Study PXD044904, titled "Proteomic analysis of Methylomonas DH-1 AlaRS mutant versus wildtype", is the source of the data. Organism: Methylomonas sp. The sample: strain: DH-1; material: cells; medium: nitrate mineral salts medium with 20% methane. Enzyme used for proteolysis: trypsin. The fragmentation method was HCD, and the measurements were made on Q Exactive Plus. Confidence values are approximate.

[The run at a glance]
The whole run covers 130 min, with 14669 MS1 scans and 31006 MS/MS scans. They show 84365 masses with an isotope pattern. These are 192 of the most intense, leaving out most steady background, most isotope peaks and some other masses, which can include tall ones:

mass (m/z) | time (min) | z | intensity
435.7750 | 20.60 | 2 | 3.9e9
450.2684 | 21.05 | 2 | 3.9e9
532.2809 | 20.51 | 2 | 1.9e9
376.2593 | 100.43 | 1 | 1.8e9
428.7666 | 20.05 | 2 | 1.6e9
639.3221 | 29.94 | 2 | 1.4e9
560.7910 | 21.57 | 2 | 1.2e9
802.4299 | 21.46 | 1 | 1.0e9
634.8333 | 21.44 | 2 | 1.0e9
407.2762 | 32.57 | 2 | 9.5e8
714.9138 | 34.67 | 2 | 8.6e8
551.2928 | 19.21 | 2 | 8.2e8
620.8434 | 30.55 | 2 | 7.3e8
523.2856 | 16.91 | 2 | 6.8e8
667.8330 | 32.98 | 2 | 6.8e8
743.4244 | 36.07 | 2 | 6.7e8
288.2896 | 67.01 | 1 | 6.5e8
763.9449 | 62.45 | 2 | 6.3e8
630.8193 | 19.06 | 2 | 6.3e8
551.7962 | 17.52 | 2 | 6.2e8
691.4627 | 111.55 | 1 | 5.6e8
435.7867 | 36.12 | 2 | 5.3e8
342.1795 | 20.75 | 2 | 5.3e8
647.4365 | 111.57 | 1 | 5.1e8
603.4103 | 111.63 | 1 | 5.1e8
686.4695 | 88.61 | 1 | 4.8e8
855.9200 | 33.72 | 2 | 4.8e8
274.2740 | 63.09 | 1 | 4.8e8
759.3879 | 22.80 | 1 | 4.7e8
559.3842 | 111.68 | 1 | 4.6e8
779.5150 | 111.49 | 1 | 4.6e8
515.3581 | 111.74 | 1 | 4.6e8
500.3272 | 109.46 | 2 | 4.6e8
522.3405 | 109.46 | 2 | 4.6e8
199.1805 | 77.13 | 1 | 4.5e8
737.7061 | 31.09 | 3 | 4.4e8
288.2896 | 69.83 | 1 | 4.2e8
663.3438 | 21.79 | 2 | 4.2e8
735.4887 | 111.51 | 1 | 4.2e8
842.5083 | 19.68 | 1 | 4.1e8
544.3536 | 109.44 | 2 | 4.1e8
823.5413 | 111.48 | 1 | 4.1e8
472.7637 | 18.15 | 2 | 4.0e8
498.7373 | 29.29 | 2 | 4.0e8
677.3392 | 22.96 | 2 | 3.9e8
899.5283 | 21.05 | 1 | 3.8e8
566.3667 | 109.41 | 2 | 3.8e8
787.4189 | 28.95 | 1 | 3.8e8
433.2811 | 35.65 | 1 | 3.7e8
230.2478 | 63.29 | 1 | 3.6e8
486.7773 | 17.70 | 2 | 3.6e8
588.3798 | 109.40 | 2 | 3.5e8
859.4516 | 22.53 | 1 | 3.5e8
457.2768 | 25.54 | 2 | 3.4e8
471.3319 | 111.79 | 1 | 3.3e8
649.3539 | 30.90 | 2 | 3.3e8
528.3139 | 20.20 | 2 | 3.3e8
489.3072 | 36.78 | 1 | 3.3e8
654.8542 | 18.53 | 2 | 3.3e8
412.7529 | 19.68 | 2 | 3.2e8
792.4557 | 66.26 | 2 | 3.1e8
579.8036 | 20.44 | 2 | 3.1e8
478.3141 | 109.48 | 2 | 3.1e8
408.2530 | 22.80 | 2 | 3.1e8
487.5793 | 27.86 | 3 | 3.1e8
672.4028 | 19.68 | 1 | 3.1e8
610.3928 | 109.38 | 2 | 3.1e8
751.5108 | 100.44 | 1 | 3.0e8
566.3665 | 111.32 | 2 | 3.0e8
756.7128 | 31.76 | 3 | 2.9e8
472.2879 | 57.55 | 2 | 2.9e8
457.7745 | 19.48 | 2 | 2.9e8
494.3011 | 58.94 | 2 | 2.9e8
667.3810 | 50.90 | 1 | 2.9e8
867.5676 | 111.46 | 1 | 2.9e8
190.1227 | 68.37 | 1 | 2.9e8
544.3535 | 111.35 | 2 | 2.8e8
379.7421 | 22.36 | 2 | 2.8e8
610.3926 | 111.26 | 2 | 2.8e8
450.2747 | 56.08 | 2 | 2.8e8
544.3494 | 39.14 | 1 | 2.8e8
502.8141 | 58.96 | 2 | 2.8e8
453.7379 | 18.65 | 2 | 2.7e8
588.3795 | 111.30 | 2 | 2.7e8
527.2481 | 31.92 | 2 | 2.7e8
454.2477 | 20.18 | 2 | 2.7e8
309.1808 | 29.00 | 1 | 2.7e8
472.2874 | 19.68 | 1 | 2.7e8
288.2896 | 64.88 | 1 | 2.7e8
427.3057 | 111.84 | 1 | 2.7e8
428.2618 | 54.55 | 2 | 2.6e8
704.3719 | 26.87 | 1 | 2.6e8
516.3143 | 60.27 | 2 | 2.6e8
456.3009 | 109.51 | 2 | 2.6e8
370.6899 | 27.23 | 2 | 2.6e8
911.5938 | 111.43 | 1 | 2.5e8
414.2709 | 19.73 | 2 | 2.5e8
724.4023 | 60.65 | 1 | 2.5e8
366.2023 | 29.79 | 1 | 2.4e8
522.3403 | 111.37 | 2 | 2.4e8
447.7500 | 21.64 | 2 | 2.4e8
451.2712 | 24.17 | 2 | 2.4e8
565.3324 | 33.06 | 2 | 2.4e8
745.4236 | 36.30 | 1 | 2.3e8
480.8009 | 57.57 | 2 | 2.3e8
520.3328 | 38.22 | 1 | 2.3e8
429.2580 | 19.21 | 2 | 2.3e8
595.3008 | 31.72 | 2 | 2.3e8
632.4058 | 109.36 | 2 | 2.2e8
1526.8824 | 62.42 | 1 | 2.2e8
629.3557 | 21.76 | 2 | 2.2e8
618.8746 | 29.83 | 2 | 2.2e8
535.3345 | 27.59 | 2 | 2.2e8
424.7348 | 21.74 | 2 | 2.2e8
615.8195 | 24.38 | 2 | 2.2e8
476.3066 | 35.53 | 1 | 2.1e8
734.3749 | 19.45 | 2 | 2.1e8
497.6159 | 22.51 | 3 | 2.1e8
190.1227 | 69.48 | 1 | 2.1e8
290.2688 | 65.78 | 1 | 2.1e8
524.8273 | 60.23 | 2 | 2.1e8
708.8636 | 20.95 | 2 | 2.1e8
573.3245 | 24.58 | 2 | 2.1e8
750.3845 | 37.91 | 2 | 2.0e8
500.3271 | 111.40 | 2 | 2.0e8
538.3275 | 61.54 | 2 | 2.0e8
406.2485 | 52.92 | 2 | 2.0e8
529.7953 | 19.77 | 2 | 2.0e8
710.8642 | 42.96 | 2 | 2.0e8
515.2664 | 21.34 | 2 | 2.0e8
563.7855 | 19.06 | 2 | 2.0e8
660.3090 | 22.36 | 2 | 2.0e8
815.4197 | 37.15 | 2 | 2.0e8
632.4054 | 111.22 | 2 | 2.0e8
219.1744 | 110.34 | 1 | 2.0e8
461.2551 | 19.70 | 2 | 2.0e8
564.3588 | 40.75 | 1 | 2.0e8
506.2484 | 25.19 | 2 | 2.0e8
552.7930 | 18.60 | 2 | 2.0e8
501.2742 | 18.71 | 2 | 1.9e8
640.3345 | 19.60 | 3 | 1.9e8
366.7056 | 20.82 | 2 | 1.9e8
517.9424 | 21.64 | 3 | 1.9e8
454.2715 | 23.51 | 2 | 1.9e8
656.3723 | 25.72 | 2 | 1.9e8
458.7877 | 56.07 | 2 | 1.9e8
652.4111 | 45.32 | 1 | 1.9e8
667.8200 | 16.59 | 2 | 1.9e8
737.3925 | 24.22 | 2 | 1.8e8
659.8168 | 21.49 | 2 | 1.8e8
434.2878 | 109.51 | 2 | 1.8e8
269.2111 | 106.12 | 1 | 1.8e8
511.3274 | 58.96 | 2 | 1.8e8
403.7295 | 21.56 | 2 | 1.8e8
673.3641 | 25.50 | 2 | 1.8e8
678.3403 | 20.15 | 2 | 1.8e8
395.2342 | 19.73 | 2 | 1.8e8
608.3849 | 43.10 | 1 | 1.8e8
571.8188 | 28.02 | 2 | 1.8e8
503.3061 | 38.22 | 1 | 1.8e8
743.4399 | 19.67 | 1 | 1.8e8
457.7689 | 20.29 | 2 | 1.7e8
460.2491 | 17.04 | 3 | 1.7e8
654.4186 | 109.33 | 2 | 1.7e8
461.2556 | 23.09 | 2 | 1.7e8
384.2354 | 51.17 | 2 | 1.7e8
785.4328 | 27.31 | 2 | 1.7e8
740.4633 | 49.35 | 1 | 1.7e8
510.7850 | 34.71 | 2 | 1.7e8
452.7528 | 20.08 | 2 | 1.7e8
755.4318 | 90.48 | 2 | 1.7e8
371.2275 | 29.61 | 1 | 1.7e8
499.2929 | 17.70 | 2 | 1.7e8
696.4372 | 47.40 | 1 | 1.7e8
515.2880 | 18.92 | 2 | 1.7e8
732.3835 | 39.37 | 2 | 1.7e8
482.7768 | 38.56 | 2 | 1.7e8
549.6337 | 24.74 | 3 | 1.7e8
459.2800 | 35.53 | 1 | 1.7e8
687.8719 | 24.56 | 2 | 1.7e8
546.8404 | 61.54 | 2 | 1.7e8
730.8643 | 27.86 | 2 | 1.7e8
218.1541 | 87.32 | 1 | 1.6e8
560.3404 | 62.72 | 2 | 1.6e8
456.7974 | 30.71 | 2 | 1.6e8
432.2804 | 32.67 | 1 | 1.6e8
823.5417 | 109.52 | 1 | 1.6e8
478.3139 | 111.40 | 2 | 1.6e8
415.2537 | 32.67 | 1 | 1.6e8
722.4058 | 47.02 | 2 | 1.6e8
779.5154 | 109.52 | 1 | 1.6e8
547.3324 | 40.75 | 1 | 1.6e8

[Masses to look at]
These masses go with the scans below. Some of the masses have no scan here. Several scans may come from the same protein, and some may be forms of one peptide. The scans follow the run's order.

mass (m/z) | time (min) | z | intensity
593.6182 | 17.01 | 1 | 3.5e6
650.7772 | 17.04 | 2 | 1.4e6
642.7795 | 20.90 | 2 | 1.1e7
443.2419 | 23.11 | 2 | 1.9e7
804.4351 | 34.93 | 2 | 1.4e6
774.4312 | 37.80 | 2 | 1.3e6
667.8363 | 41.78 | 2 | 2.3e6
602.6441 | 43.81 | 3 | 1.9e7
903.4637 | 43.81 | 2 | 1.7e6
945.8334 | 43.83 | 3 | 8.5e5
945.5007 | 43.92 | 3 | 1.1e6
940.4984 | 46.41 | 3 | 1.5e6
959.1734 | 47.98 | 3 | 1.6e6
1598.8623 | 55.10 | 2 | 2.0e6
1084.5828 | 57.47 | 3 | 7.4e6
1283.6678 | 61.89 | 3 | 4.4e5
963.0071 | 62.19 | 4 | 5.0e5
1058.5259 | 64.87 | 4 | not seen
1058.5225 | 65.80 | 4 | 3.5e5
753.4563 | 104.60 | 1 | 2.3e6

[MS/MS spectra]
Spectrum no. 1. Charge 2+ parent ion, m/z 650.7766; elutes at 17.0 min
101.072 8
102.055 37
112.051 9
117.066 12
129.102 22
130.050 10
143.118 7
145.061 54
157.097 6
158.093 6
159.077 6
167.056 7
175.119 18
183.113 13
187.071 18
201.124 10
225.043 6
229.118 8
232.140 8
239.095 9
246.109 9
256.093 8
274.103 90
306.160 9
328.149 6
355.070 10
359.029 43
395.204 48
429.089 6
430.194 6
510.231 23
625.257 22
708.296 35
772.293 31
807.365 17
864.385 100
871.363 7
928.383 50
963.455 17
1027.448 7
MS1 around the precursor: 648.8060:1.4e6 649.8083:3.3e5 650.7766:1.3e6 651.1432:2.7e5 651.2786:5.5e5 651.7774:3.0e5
Fragment matches:
m/z 102.055: imm(E)
m/z 117.066: a2
m/z 129.102: internal VG-CO
m/z 145.061: b2
m/z 157.097: internal VG
m/z 158.093: y1-NH3
m/z 159.077: internal GE-CO
m/z 175.119: y1
m/z 187.071: internal GE
m/z 201.124: internal EV-CO
m/z 229.118: internal EV
m/z 232.140: y2
m/z 246.109: a3
m/z 256.093: b3-H2O
m/z 274.103: b3
m/z 395.204: y3
m/z 430.194: b5
m/z 510.231: y4
m/z 625.257: y5
m/z 708.296: y6-CH4SO
m/z 772.293: y6
m/z 807.365: y7-CH4SO
m/z 864.385: y8-CH4SO
m/z 871.363: y7
m/z 928.383: y8
m/z 963.455: y9-CH4SO
m/z 1027.448: y9
Top hit: SGEVGVM[+15.9949]DDYGR (99%)
Source protein: DNA-directed RNA polymerase subunit beta' (rpoC, A0AA91DHX9, Methylomonas koyamae)

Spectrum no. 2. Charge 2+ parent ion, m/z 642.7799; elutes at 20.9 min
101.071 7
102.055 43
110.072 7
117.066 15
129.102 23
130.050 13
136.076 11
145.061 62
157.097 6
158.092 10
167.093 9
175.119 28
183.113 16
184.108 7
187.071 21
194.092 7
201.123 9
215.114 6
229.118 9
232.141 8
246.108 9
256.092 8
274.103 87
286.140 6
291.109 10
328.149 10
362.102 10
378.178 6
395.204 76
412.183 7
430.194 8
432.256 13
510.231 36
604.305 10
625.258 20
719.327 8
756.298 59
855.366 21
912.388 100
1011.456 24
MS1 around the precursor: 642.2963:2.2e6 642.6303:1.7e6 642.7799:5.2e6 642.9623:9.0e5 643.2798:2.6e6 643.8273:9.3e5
Against scan 1, the neutral mass is about 15.99 Da lighter. The peaks in common include scan 1's b2, b3, b5, y1, y2, y3, y4 and y5. Shifted by that mass: that scan's y6 to 756.298, y7 to 855.366, y8 to 912.388, y9 to 1011.456.
Fragment matches:
m/z 102.055: imm(E)
m/z 117.066: a2
m/z 129.102: internal VG-CO
m/z 136.076: imm(Y)
m/z 145.061: b2
m/z 157.097: internal VG
m/z 158.092: y1-NH3
m/z 175.119: y1
m/z 187.071: internal GE
m/z 201.123: internal EV-CO
m/z 215.114: y2-NH3
m/z 229.118: internal EV
m/z 232.141: y2
m/z 246.108: a3
m/z 256.092: b3-H2O
m/z 274.103: b3
m/z 286.140: internal GEV
m/z 362.102: internal MDD
m/z 378.178: y3-NH3
m/z 395.204: y3
m/z 412.183: b5-H2O
m/z 430.194: b5
m/z 510.231: y4
m/z 625.258: y5
m/z 756.298: y6
m/z 855.366: y7
m/z 912.388: y8
m/z 1011.456: y9
Top hit: SGEVGVMDDYGR (99%)
Source protein: DNA-directed RNA polymerase subunit beta' (rpoC, A0AA91DHX9, Methylomonas koyamae)

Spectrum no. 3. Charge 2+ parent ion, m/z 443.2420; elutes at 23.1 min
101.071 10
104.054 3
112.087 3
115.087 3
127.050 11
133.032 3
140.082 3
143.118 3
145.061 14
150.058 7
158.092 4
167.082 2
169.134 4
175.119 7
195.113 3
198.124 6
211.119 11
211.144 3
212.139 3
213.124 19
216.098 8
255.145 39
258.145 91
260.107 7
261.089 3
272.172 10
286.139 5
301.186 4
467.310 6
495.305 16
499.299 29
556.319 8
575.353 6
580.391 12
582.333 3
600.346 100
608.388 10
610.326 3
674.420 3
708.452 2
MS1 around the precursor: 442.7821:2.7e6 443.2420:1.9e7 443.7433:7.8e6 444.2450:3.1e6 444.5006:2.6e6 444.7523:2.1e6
Fragment matches:
m/z 112.087: imm(R-NH3)
m/z 145.061: a1
m/z 158.092: y1-NH3
m/z 175.119: y1
m/z 211.144: internal LP
m/z 216.098: internal TGG
m/z 255.145: y2-NH3
m/z 258.145: a2
m/z 272.172: y2
m/z 286.139: b2
m/z 499.299: y5
m/z 582.333: y6-H2O
m/z 600.346: y6
Top hit: [+57.0215]-DITGGLPR (60%)
Source protein: DNA-directed RNA polymerase subunit beta' (rpoC, A0AA91DHX9, Methylomonas koyamae), if the peptide is right

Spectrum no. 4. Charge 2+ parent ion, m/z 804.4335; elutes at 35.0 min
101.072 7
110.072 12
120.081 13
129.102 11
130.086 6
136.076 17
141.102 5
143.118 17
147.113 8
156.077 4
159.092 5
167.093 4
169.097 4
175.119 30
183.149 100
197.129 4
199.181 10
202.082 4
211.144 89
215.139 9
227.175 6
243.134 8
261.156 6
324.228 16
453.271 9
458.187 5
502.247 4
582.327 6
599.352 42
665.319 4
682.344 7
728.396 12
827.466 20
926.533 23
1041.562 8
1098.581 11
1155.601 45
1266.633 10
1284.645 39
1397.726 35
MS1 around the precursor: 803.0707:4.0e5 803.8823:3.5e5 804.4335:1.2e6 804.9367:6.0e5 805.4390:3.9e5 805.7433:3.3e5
Fragment matches:
m/z 175.119: y1
m/z 183.149: a2
m/z 199.181: internal II-CO
m/z 211.144: b2
m/z 215.139: internal IE-CO
m/z 227.175: internal II
m/z 243.134: internal IE
m/z 324.228: b3
m/z 453.271: b4
m/z 582.327: y5-NH3
m/z 599.352: y5
m/z 682.344: b7
m/z 728.396: y6
m/z 827.466: y7
m/z 926.533: y8
m/z 1041.562: y9
m/z 1098.581: y10
m/z 1155.601: y11
m/z 1266.633: y12-H2O
m/z 1284.645: y12
m/z 1397.726: y13
Top hit: PIIEGGDVVEPLVDR (99%)
Source protein: DNA-directed RNA polymerase subunit beta' (rpoC, A0AA91DHX9, Methylomonas koyamae)

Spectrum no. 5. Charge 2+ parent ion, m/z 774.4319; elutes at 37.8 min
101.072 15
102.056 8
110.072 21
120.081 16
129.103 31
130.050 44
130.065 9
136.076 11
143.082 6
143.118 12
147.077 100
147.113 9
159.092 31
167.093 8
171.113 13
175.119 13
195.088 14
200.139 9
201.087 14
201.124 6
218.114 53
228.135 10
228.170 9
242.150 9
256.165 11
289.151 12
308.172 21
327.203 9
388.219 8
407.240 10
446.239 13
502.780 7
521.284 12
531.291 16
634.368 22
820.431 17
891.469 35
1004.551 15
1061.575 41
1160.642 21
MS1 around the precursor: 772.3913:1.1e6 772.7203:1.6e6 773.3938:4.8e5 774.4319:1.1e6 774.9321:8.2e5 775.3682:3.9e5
Fragment matches:
m/z 101.072: imm(Q)
m/z 102.056: imm(E)
m/z 110.072: imm(H)
m/z 130.050: y1-NH3
m/z 143.082: internal AA
m/z 143.118: internal IG-CO
m/z 147.077: y1
m/z 167.093: a2
m/z 171.113: internal IG
m/z 195.088: b2
m/z 200.139: internal NI-CO
m/z 201.087: y2-NH3
m/z 218.114: y2
m/z 228.135: internal NI
m/z 242.150: internal AIG
m/z 256.165: internal GVV
m/z 289.151: y3
m/z 308.172: b3
m/z 327.203: internal LVN
m/z 388.219: y4
m/z 407.240: b4
m/z 446.239: b9²⁺
m/z 502.780: b10²⁺
m/z 521.284: b5
m/z 531.291: b11²⁺
m/z 634.368: b6
m/z 820.431: b8
m/z 891.469: b9
m/z 1004.551: b10
m/z 1061.575: b11
m/z 1160.642: b12
Top hit: GHLVNIGEAIGVVAAQ (99%)
Source protein: DNA-directed RNA polymerase subunit beta' (rpoC, A0AA91DHX9, Methylomonas koyamae)

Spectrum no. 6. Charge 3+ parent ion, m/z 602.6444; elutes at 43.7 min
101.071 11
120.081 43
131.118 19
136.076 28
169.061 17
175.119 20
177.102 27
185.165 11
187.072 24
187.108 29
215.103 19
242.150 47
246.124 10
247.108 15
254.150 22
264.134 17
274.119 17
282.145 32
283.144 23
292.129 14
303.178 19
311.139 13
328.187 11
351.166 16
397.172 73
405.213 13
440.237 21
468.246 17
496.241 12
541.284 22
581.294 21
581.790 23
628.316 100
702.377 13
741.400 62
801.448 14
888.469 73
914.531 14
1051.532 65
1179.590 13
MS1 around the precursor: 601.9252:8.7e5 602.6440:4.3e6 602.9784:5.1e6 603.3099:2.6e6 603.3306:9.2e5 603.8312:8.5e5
Fragment matches:
m/z 101.071: imm(Q)
m/z 120.081: imm(F)
m/z 136.076: imm(Y)
m/z 169.061: b2-H2O
m/z 175.119: y1
m/z 187.072: b2
m/z 187.108: internal DV-CO
m/z 215.103: internal DV
m/z 242.150: internal LQ
m/z 264.134: internal QY-CO
m/z 282.145: b3-H2O
m/z 283.144: internal YF-CO
m/z 292.129: internal QY
m/z 303.178: y3
m/z 311.139: internal YF
m/z 328.187: internal LDV
m/z 397.172: b4-H2O
m/z 405.213: internal LQY
m/z 440.237: y4
m/z 496.241: b5-H2O
m/z 541.284: y5
m/z 581.294: y10-H2O²⁺
m/z 581.790: y10-NH3²⁺
m/z 628.316: y6
m/z 741.400: y7
m/z 888.469: y8
m/z 1051.532: y9
m/z 1179.590: y10
Top hit: EGLDVLQYFISTHGAR (99%)
Source protein: DNA-directed RNA polymerase subunit beta' (rpoC, A0AA91DHX9, Methylomonas koyamae)

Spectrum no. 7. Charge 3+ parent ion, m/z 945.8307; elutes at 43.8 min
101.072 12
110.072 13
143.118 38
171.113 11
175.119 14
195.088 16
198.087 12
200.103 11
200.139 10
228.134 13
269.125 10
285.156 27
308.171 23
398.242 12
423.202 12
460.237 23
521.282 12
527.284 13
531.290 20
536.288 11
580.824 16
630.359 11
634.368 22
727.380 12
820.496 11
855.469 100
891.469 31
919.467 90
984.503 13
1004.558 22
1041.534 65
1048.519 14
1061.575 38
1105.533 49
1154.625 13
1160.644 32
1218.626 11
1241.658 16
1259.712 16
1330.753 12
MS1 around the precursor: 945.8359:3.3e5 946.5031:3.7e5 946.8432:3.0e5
Fragment matches:
m/z 101.072: imm(Q)
m/z 110.072: imm(H)
m/z 143.118: internal IG-CO
m/z 171.113: internal IG
m/z 175.119: y1
m/z 195.088: b2
m/z 200.103: internal AQ
m/z 200.139: internal NI-CO
m/z 228.134: internal NI
m/z 285.156: internal NIG
m/z 308.171: b3
m/z 423.202: y3
m/z 460.237: y8²⁺
m/z 521.282: b5
m/z 531.290: b11²⁺
m/z 536.288: y4
m/z 580.824: b12²⁺
m/z 630.359: b13²⁺
m/z 634.368: b6
m/z 855.469: y8-CH4SO
m/z 891.469: b9
m/z 919.467: y8
m/z 1004.558: b10
m/z 1041.534: y10-CH4SO
m/z 1048.519: y9
m/z 1061.575: b11
m/z 1105.533: y10
m/z 1154.625: y11-CH4SO
m/z 1160.644: b12
m/z 1218.626: y11
m/z 1241.658: y12-CH4SO
m/z 1259.712: b13
m/z 1330.753: b14
Top hit: GHLVNIGEAIGVVAAQSIGEPGTQLTM[+15.9949]R selected as M+1 (95%) / GHLVNIGEAIGVVAAQ[+0.9840]SIGEPGTQLTM[+15.9949]R (5%)
Either deamidation, or the instrument picked a heavier isotope.
Source protein: DNA-directed RNA polymerase subunit beta' (rpoC, A0AA91DHX9, Methylomonas koyamae)

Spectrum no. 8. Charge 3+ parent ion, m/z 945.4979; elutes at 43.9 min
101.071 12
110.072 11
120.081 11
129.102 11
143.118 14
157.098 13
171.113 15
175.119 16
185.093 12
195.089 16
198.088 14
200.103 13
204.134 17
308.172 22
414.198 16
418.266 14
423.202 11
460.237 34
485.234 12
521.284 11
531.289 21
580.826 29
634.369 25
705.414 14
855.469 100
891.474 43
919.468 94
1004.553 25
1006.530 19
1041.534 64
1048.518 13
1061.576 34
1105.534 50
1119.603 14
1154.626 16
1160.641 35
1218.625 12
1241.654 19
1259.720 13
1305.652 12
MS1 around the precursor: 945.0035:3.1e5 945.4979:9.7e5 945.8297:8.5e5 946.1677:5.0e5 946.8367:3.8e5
Against scan 5, this peptide measures about 1286.62 Da heavier. The peaks in common include that scan's b3, b5, b6, b9, b10, b11, b11²⁺ and b12.
Fragment matches:
m/z 101.071: imm(Q)
m/z 110.072: imm(H)
m/z 129.102: internal GV-CO
m/z 143.118: internal IG-CO
m/z 157.098: internal GV
m/z 171.113: internal IG
m/z 175.119: y1
m/z 195.089: b2
m/z 200.103: internal AQ
m/z 308.172: b3
m/z 414.198: internal NIGE
m/z 423.202: y3
m/z 460.237: y8²⁺
m/z 521.284: b5
m/z 531.289: b11²⁺
m/z 580.826: b12²⁺
m/z 634.369: b6
m/z 855.469: y8-CH4SO
m/z 891.474: b9
m/z 919.468: y8
m/z 1004.553: b10
m/z 1041.534: y10-CH4SO
m/z 1048.518: y9
m/z 1061.576: b11
m/z 1105.534: y10
m/z 1154.626: y11-CH4SO
m/z 1160.641: b12
m/z 1218.625: y11
m/z 1241.654: y12-CH4SO
m/z 1259.720: b13
m/z 1305.652: y12
Top hit: GHLVNIGEAIGVVAAQSIGEPGTQLTM[+15.9949]R (98%)
Source protein: DNA-directed RNA polymerase subunit beta' (rpoC, A0AA91DHX9, Methylomonas koyamae)

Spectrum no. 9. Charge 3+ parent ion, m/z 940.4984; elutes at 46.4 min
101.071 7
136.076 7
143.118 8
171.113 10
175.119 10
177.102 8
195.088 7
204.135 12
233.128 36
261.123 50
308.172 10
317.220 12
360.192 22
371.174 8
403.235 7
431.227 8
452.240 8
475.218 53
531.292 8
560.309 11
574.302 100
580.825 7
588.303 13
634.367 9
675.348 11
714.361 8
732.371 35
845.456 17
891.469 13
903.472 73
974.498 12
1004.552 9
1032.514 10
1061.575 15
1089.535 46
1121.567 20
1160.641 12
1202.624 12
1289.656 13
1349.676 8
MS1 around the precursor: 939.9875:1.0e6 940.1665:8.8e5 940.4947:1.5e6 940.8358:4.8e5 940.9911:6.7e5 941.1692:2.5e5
Fragment matches:
m/z 101.071: imm(Q)
m/z 175.119: y1
m/z 195.088: b2
m/z 308.172: b3
m/z 452.240: y8²⁺
m/z 531.292: b11²⁺
m/z 580.825: b12²⁺
m/z 634.367: b6
m/z 732.371: y6-NH3
m/z 891.469: b9
m/z 903.472: y8
m/z 1004.552: b10
m/z 1032.514: y9
m/z 1061.575: b11
m/z 1089.535: y10
m/z 1160.641: b12
m/z 1202.624: y11
m/z 1289.656: y12
Top hit: GHLVNIGEAIGVVAAQSIGEPGTQLTMR selected as M+1 (75%) / GHLVNIGEAIGVVAAQ[+0.9840]SIGEPGTQLTMR (15%)
Either deamidation, or the instrument picked a heavier isotope.
Source protein: DNA-directed RNA polymerase subunit beta' (rpoC, A0AA91DHX9, Methylomonas koyamae)

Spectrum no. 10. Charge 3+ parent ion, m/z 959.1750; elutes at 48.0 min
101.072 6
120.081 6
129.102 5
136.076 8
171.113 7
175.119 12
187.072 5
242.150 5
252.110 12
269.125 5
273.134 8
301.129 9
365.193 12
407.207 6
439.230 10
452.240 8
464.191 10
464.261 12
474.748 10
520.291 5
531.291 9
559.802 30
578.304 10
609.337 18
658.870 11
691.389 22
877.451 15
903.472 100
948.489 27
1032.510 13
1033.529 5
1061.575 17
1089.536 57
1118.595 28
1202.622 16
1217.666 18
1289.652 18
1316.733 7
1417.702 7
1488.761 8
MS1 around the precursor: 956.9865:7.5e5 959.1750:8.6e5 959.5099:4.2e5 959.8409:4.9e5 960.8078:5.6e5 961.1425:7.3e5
Fragment matches:
m/z 101.072: imm(Q)
m/z 171.113: internal IG
m/z 175.119: y1
m/z 187.072: internal GE
m/z 242.150: internal QL
m/z 252.110: b2
m/z 365.193: b3
m/z 407.207: y3
m/z 439.230: b8²⁺
m/z 452.240: y8²⁺
m/z 464.261: b4
m/z 474.748: b9²⁺
m/z 520.291: y4
m/z 531.291: b10²⁺
m/z 559.802: b11²⁺
m/z 578.304: b5
m/z 609.337: b12²⁺
m/z 658.870: b13²⁺
m/z 691.389: b6
m/z 877.451: b8
m/z 903.472: y8
m/z 948.489: b9
m/z 1032.510: y9
m/z 1061.575: b10
m/z 1089.536: y10
m/z 1118.595: b11
m/z 1202.622: y11
m/z 1217.666: b12
m/z 1289.652: y12
m/z 1316.733: b13
m/z 1417.702: y13
m/z 1488.761: y14
Top hit: [+57.0215]-GHLVNIGEAIGVVAAQSIGEPGTQLTMR (70%) / GH[+57.0215]LVNIGEAIGVVAAQSIGEPGTQLTMR (5%)
Same sequence; the site is what is uncertain.
Source protein: DNA-directed RNA polymerase subunit beta' (rpoC, A0AA91DHX9, Methylomonas koyamae), if the peptide is right

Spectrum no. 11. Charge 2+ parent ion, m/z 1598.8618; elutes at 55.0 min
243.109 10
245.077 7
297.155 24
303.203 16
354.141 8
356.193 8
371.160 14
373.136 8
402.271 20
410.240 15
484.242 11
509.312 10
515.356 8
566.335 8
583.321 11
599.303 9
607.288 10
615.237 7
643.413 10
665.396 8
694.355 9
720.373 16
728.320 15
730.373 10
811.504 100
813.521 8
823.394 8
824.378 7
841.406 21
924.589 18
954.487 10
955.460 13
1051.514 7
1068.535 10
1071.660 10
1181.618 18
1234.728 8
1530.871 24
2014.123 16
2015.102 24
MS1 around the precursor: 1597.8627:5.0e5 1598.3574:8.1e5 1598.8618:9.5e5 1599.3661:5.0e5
Fragment matches:
m/z 243.109: internal QGG
m/z 245.077: internal DE
m/z 297.155: internal PAQ
m/z 303.203: y3
m/z 356.193: internal QIN
m/z 373.136: internal DEQ
m/z 402.271: y4
m/z 410.240: internal IPAQ
m/z 484.242: internal PGTDI
m/z 509.312: internal PAGAIV
m/z 515.356: y5
m/z 599.303: b5
m/z 607.288: internal PAQYF
m/z 643.413: y7
m/z 720.373: internal PAQYFL
m/z 811.504: y9
m/z 823.394: b8-H2O
m/z 824.378: b8-NH3
m/z 841.406: b8
m/z 924.589: y10
m/z 954.487: b9
m/z 1051.514: b10-NH3
m/z 1068.535: b10
m/z 1071.660: y11
m/z 1181.618: b11
m/z 1234.728: y12
m/z 1530.871: y15
Top hit: LIDEQGGQINLPGTDIPAQYFLPAGAIVGVK selected as M+2 (45%) / LLDEQGGQINLPGTDIPAQYFLPAGAIVGVK selected as M+2 (45%)
I/L variants: identical fragment masses.
Source protein: DNA-directed RNA polymerase subunit beta' (rpoC, A0AA91DHX9, Methylomonas koyamae)

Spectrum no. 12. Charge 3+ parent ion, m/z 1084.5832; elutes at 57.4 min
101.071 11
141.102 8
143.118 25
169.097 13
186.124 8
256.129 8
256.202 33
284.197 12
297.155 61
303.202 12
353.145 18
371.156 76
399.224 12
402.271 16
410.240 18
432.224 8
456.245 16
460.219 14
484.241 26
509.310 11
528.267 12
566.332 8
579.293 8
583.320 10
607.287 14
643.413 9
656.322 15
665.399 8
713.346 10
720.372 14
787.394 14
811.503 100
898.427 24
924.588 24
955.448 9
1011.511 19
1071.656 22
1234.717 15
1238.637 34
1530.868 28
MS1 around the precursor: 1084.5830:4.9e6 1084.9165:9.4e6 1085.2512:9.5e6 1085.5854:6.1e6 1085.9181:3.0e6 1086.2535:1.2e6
Fragment matches:
m/z 101.071: imm(Q)
m/z 141.102: internal PA-CO
m/z 143.118: a1
m/z 169.097: internal PA
m/z 256.129: internal PGT
m/z 256.202: a2
m/z 284.197: b2
m/z 297.155: internal PAQ
m/z 303.202: y3
m/z 371.156: internal PGTD
m/z 399.224: b3
m/z 402.271: y4
m/z 410.240: internal IPAQ
m/z 460.219: internal PAQY
m/z 484.241: internal PGTDI
m/z 509.310: internal PAGAIV
m/z 528.267: b4
m/z 607.287: internal PAQYF
m/z 643.413: y7
m/z 656.322: b5
m/z 713.346: b6
m/z 720.372: internal PAQYFL
m/z 811.503: y9
m/z 898.427: b8
m/z 924.588: y10
m/z 1011.511: b9
m/z 1071.656: y11
m/z 1234.717: y12
m/z 1238.637: b11
m/z 1530.868: y15
Top hit: [+57.0215]-LIDEQGGQINLPGTDIPAQYFLPAGAIVGVK (35%) / [+57.0215]-LLDEQGGQINLPGTDIPAQYFLPAGAIVGVK (35%)
I/L variants: identical fragment masses.
Source protein: DNA-directed RNA polymerase subunit beta' (rpoC, A0AA91DHX9, Methylomonas koyamae), if the peptide is right

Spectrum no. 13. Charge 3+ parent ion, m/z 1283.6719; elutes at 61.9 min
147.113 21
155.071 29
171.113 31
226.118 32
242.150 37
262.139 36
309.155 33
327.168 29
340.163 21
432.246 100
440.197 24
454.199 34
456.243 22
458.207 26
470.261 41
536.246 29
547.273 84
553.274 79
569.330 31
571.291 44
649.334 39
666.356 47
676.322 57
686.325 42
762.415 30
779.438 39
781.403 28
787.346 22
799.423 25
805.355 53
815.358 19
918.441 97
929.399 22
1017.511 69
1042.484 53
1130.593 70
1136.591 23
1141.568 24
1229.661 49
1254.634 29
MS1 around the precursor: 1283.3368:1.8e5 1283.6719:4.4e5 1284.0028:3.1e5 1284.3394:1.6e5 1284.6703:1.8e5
Fragment matches:
m/z 147.113: y1
m/z 171.113: b2
m/z 226.118: internal PAG
m/z 242.150: b3
m/z 262.139: y2
m/z 327.168: internal PAGT
m/z 340.163: internal PAGN
m/z 432.246: y4
m/z 456.243: internal ENLV
m/z 458.207: internal PAGTM
m/z 470.261: b5
m/z 547.273: y5
m/z 553.274: internal PAGNNV
m/z 569.330: b6
m/z 571.291: internal PAGTMI
m/z 676.322: y6
m/z 781.403: b8-H2O
m/z 787.346: y7-H2O
m/z 799.423: b8
m/z 805.355: y7
m/z 918.441: y8
m/z 1017.511: y9
m/z 1130.593: y10
m/z 1229.661: y11
Top hit: VAAIDVTEPAGNNVLIPAGTMIDENLVIVLEEN[+0.9840]GIDK selected as M+1 (90%)
Source protein: DNA-directed RNA polymerase subunit beta' (rpoC, A0AA91DHX9, Methylomonas koyamae)

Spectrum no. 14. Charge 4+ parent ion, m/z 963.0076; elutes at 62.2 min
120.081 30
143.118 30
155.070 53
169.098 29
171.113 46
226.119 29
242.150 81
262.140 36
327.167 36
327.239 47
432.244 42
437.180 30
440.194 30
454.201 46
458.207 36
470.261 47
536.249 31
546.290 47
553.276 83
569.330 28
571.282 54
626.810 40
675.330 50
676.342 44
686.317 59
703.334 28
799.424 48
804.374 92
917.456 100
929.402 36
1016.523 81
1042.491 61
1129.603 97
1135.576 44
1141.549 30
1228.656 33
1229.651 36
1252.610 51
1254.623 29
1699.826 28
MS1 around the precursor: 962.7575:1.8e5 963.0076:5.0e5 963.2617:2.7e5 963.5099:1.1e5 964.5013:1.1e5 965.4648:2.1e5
Fragment matches:
m/z 143.118: a2
m/z 169.098: internal PA
m/z 171.113: b2
m/z 226.119: internal PAG
m/z 242.150: b3
m/z 262.140: y2
m/z 327.167: internal PAGT
m/z 432.244: y4
m/z 454.201: internal PAGNN
m/z 458.207: internal PAGTM
m/z 470.261: b5
m/z 546.290: y5
m/z 553.276: internal PAGNNV
m/z 569.330: b6
m/z 675.330: y6
m/z 799.424: b8
m/z 804.374: y7
m/z 917.456: y8
m/z 1016.523: y9
m/z 1129.603: y10
m/z 1135.576: y21²⁺
m/z 1252.610: b13
Top hit: VAAIDVTEPAGNNVLIPAGTMIDENLVIVLEENGIDK selected as M+2 (90%)
Source protein: DNA-directed RNA polymerase subunit beta' (rpoC, A0AA91DHX9, Methylomonas koyamae)

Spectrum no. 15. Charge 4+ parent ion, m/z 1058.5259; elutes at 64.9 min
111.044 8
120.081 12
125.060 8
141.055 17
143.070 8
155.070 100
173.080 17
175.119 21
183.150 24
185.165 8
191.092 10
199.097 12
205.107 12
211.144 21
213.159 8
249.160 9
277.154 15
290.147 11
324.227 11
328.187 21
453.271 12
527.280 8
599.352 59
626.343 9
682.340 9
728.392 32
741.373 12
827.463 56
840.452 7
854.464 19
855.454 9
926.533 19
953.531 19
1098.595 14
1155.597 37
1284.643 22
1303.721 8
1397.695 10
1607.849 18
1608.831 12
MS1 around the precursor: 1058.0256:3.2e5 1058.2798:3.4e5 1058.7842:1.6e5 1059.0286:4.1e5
Fragment matches:
m/z 120.081: imm(F)
m/z 175.119: y1
m/z 183.150: internal PI-CO
m/z 185.165: a2
m/z 211.144: internal PI
m/z 213.159: b2
m/z 290.147: y2
m/z 324.227: internal PII
m/z 328.187: b3
m/z 453.271: internal PIIE
m/z 599.352: y5
m/z 626.343: b6
m/z 728.392: y6
m/z 741.373: b7
m/z 827.463: y7
m/z 854.464: b8
m/z 926.533: y8
m/z 953.531: b9
m/z 1155.597: y11
m/z 1284.643: y12
m/z 1607.849: y15
Top hit: LVDVAQDLVIAEFDC[+57.0215]GTQNGLTMMPIIEGGDVVEPLVDR selected as M+2 (65%) / LVDVAQDLVIAEFDC[+57.0215]GTQN[+0.9840]GLTMMPIIEGGDVVEPLVDR selected as M+1 (25%)
Either deamidation, or the instrument picked a heavier isotope.
Source protein: DNA-directed RNA polymerase subunit beta' (rpoC, A0AA91DHX9, Methylomonas koyamae)

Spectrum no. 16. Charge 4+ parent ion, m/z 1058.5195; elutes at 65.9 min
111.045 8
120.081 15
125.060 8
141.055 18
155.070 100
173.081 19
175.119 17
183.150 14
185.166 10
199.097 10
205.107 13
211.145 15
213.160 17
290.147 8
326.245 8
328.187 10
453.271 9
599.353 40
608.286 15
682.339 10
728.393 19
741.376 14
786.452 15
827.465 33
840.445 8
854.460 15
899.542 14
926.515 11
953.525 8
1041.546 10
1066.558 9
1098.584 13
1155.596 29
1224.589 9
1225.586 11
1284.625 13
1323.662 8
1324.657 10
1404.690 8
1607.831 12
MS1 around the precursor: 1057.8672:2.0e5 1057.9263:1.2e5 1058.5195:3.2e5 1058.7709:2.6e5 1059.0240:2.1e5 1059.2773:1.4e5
Fragment matches:
m/z 120.081: imm(F)
m/z 175.119: y1
m/z 183.150: internal PI-CO
m/z 185.166: a2
m/z 211.145: internal PI
m/z 213.160: b2
m/z 290.147: y2
m/z 326.245: internal LVI
m/z 328.187: b3
m/z 453.271: internal PIIE
m/z 599.353: y5
m/z 728.393: y6
m/z 741.376: b7
m/z 827.465: y7
m/z 854.460: b8
m/z 926.515: y8
m/z 953.525: b9
m/z 1041.546: y9
m/z 1098.584: y10
m/z 1155.596: y11
m/z 1284.625: y12
Top hit: LVDVAQDLVIAEFDC[+57.0215]GTQN[+0.9840]GLTMMPIIEGGDVVEPLVDR selected as M+1 (85%)
Source protein: DNA-directed RNA polymerase subunit beta' (rpoC, A0AA91DHX9, Methylomonas koyamae)

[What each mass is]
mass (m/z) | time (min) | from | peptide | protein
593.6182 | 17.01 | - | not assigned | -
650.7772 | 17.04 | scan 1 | SGEVGVM[+15.9949]DDYGR | rpoC
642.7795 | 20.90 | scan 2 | SGEVGVMDDYGR | rpoC
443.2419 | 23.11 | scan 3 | [+57.0215]-DITGGLPR (uncertain) | rpoC, if the peptide is right
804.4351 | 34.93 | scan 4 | PIIEGGDVVEPLVDR | rpoC
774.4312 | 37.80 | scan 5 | GHLVNIGEAIGVVAAQ | rpoC
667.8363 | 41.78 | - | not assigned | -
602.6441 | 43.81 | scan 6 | EGLDVLQYFISTHGAR | rpoC
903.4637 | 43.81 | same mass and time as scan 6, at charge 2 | EGLDVLQYFISTHGAR | rpoC
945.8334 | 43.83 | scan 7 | GHLVNIGEAIGVVAAQSIGEPGTQLTM[+15.9949]R selected as M+1 | rpoC
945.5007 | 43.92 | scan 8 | GHLVNIGEAIGVVAAQSIGEPGTQLTM[+15.9949]R | rpoC
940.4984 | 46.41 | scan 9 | GHLVNIGEAIGVVAAQSIGEPGTQLTMR selected as M+1 (uncertain) | rpoC
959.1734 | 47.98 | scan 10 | [+57.0215]-GHLVNIGEAIGVVAAQSIGEPGTQLTMR (uncertain) | rpoC, if the peptide is right
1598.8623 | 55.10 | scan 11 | LIDEQGGQINLPGTDIPAQYFLPAGAIVGVK selected as M+2 (I or L uncertain) | rpoC
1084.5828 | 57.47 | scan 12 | [+57.0215]-LIDEQGGQINLPGTDIPAQYFLPAGAIVGVK (only a guess) | rpoC, if the peptide is right
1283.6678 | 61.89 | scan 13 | VAAIDVTEPAGNNVLIPAGTMIDENLVIVLEEN[+0.9840]GIDK selected as M+1 | rpoC
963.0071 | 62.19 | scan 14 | VAAIDVTEPAGNNVLIPAGTMIDENLVIVLEENGIDK selected as M+2 | rpoC
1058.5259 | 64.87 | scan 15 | LVDVAQDLVIAEFDC[+57.0215]GTQNGLTMMPIIEGGDVVEPLVDR selected as M+2 (uncertain) | rpoC
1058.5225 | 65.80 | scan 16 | LVDVAQDLVIAEFDC[+57.0215]GTQN[+0.9840]GLTMMPIIEGGDVVEPLVDR selected as M+1 | rpoC
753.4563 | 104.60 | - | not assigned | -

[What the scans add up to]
- Scans 1, 2, 4, 5, 6, 7, 8, 9, 11, 13, 14, 15 and 16: 8 peptides of DNA-directed RNA polymerase subunit beta' (rpoC, A0AA91DHX9, Methylomonas koyamae). These scans cover residues 761-776, 796-834, 839-875, 902-929, 975-986 and 1076-1106 of its 1399 residues. Scans 3, 10 and 12 may belong here too.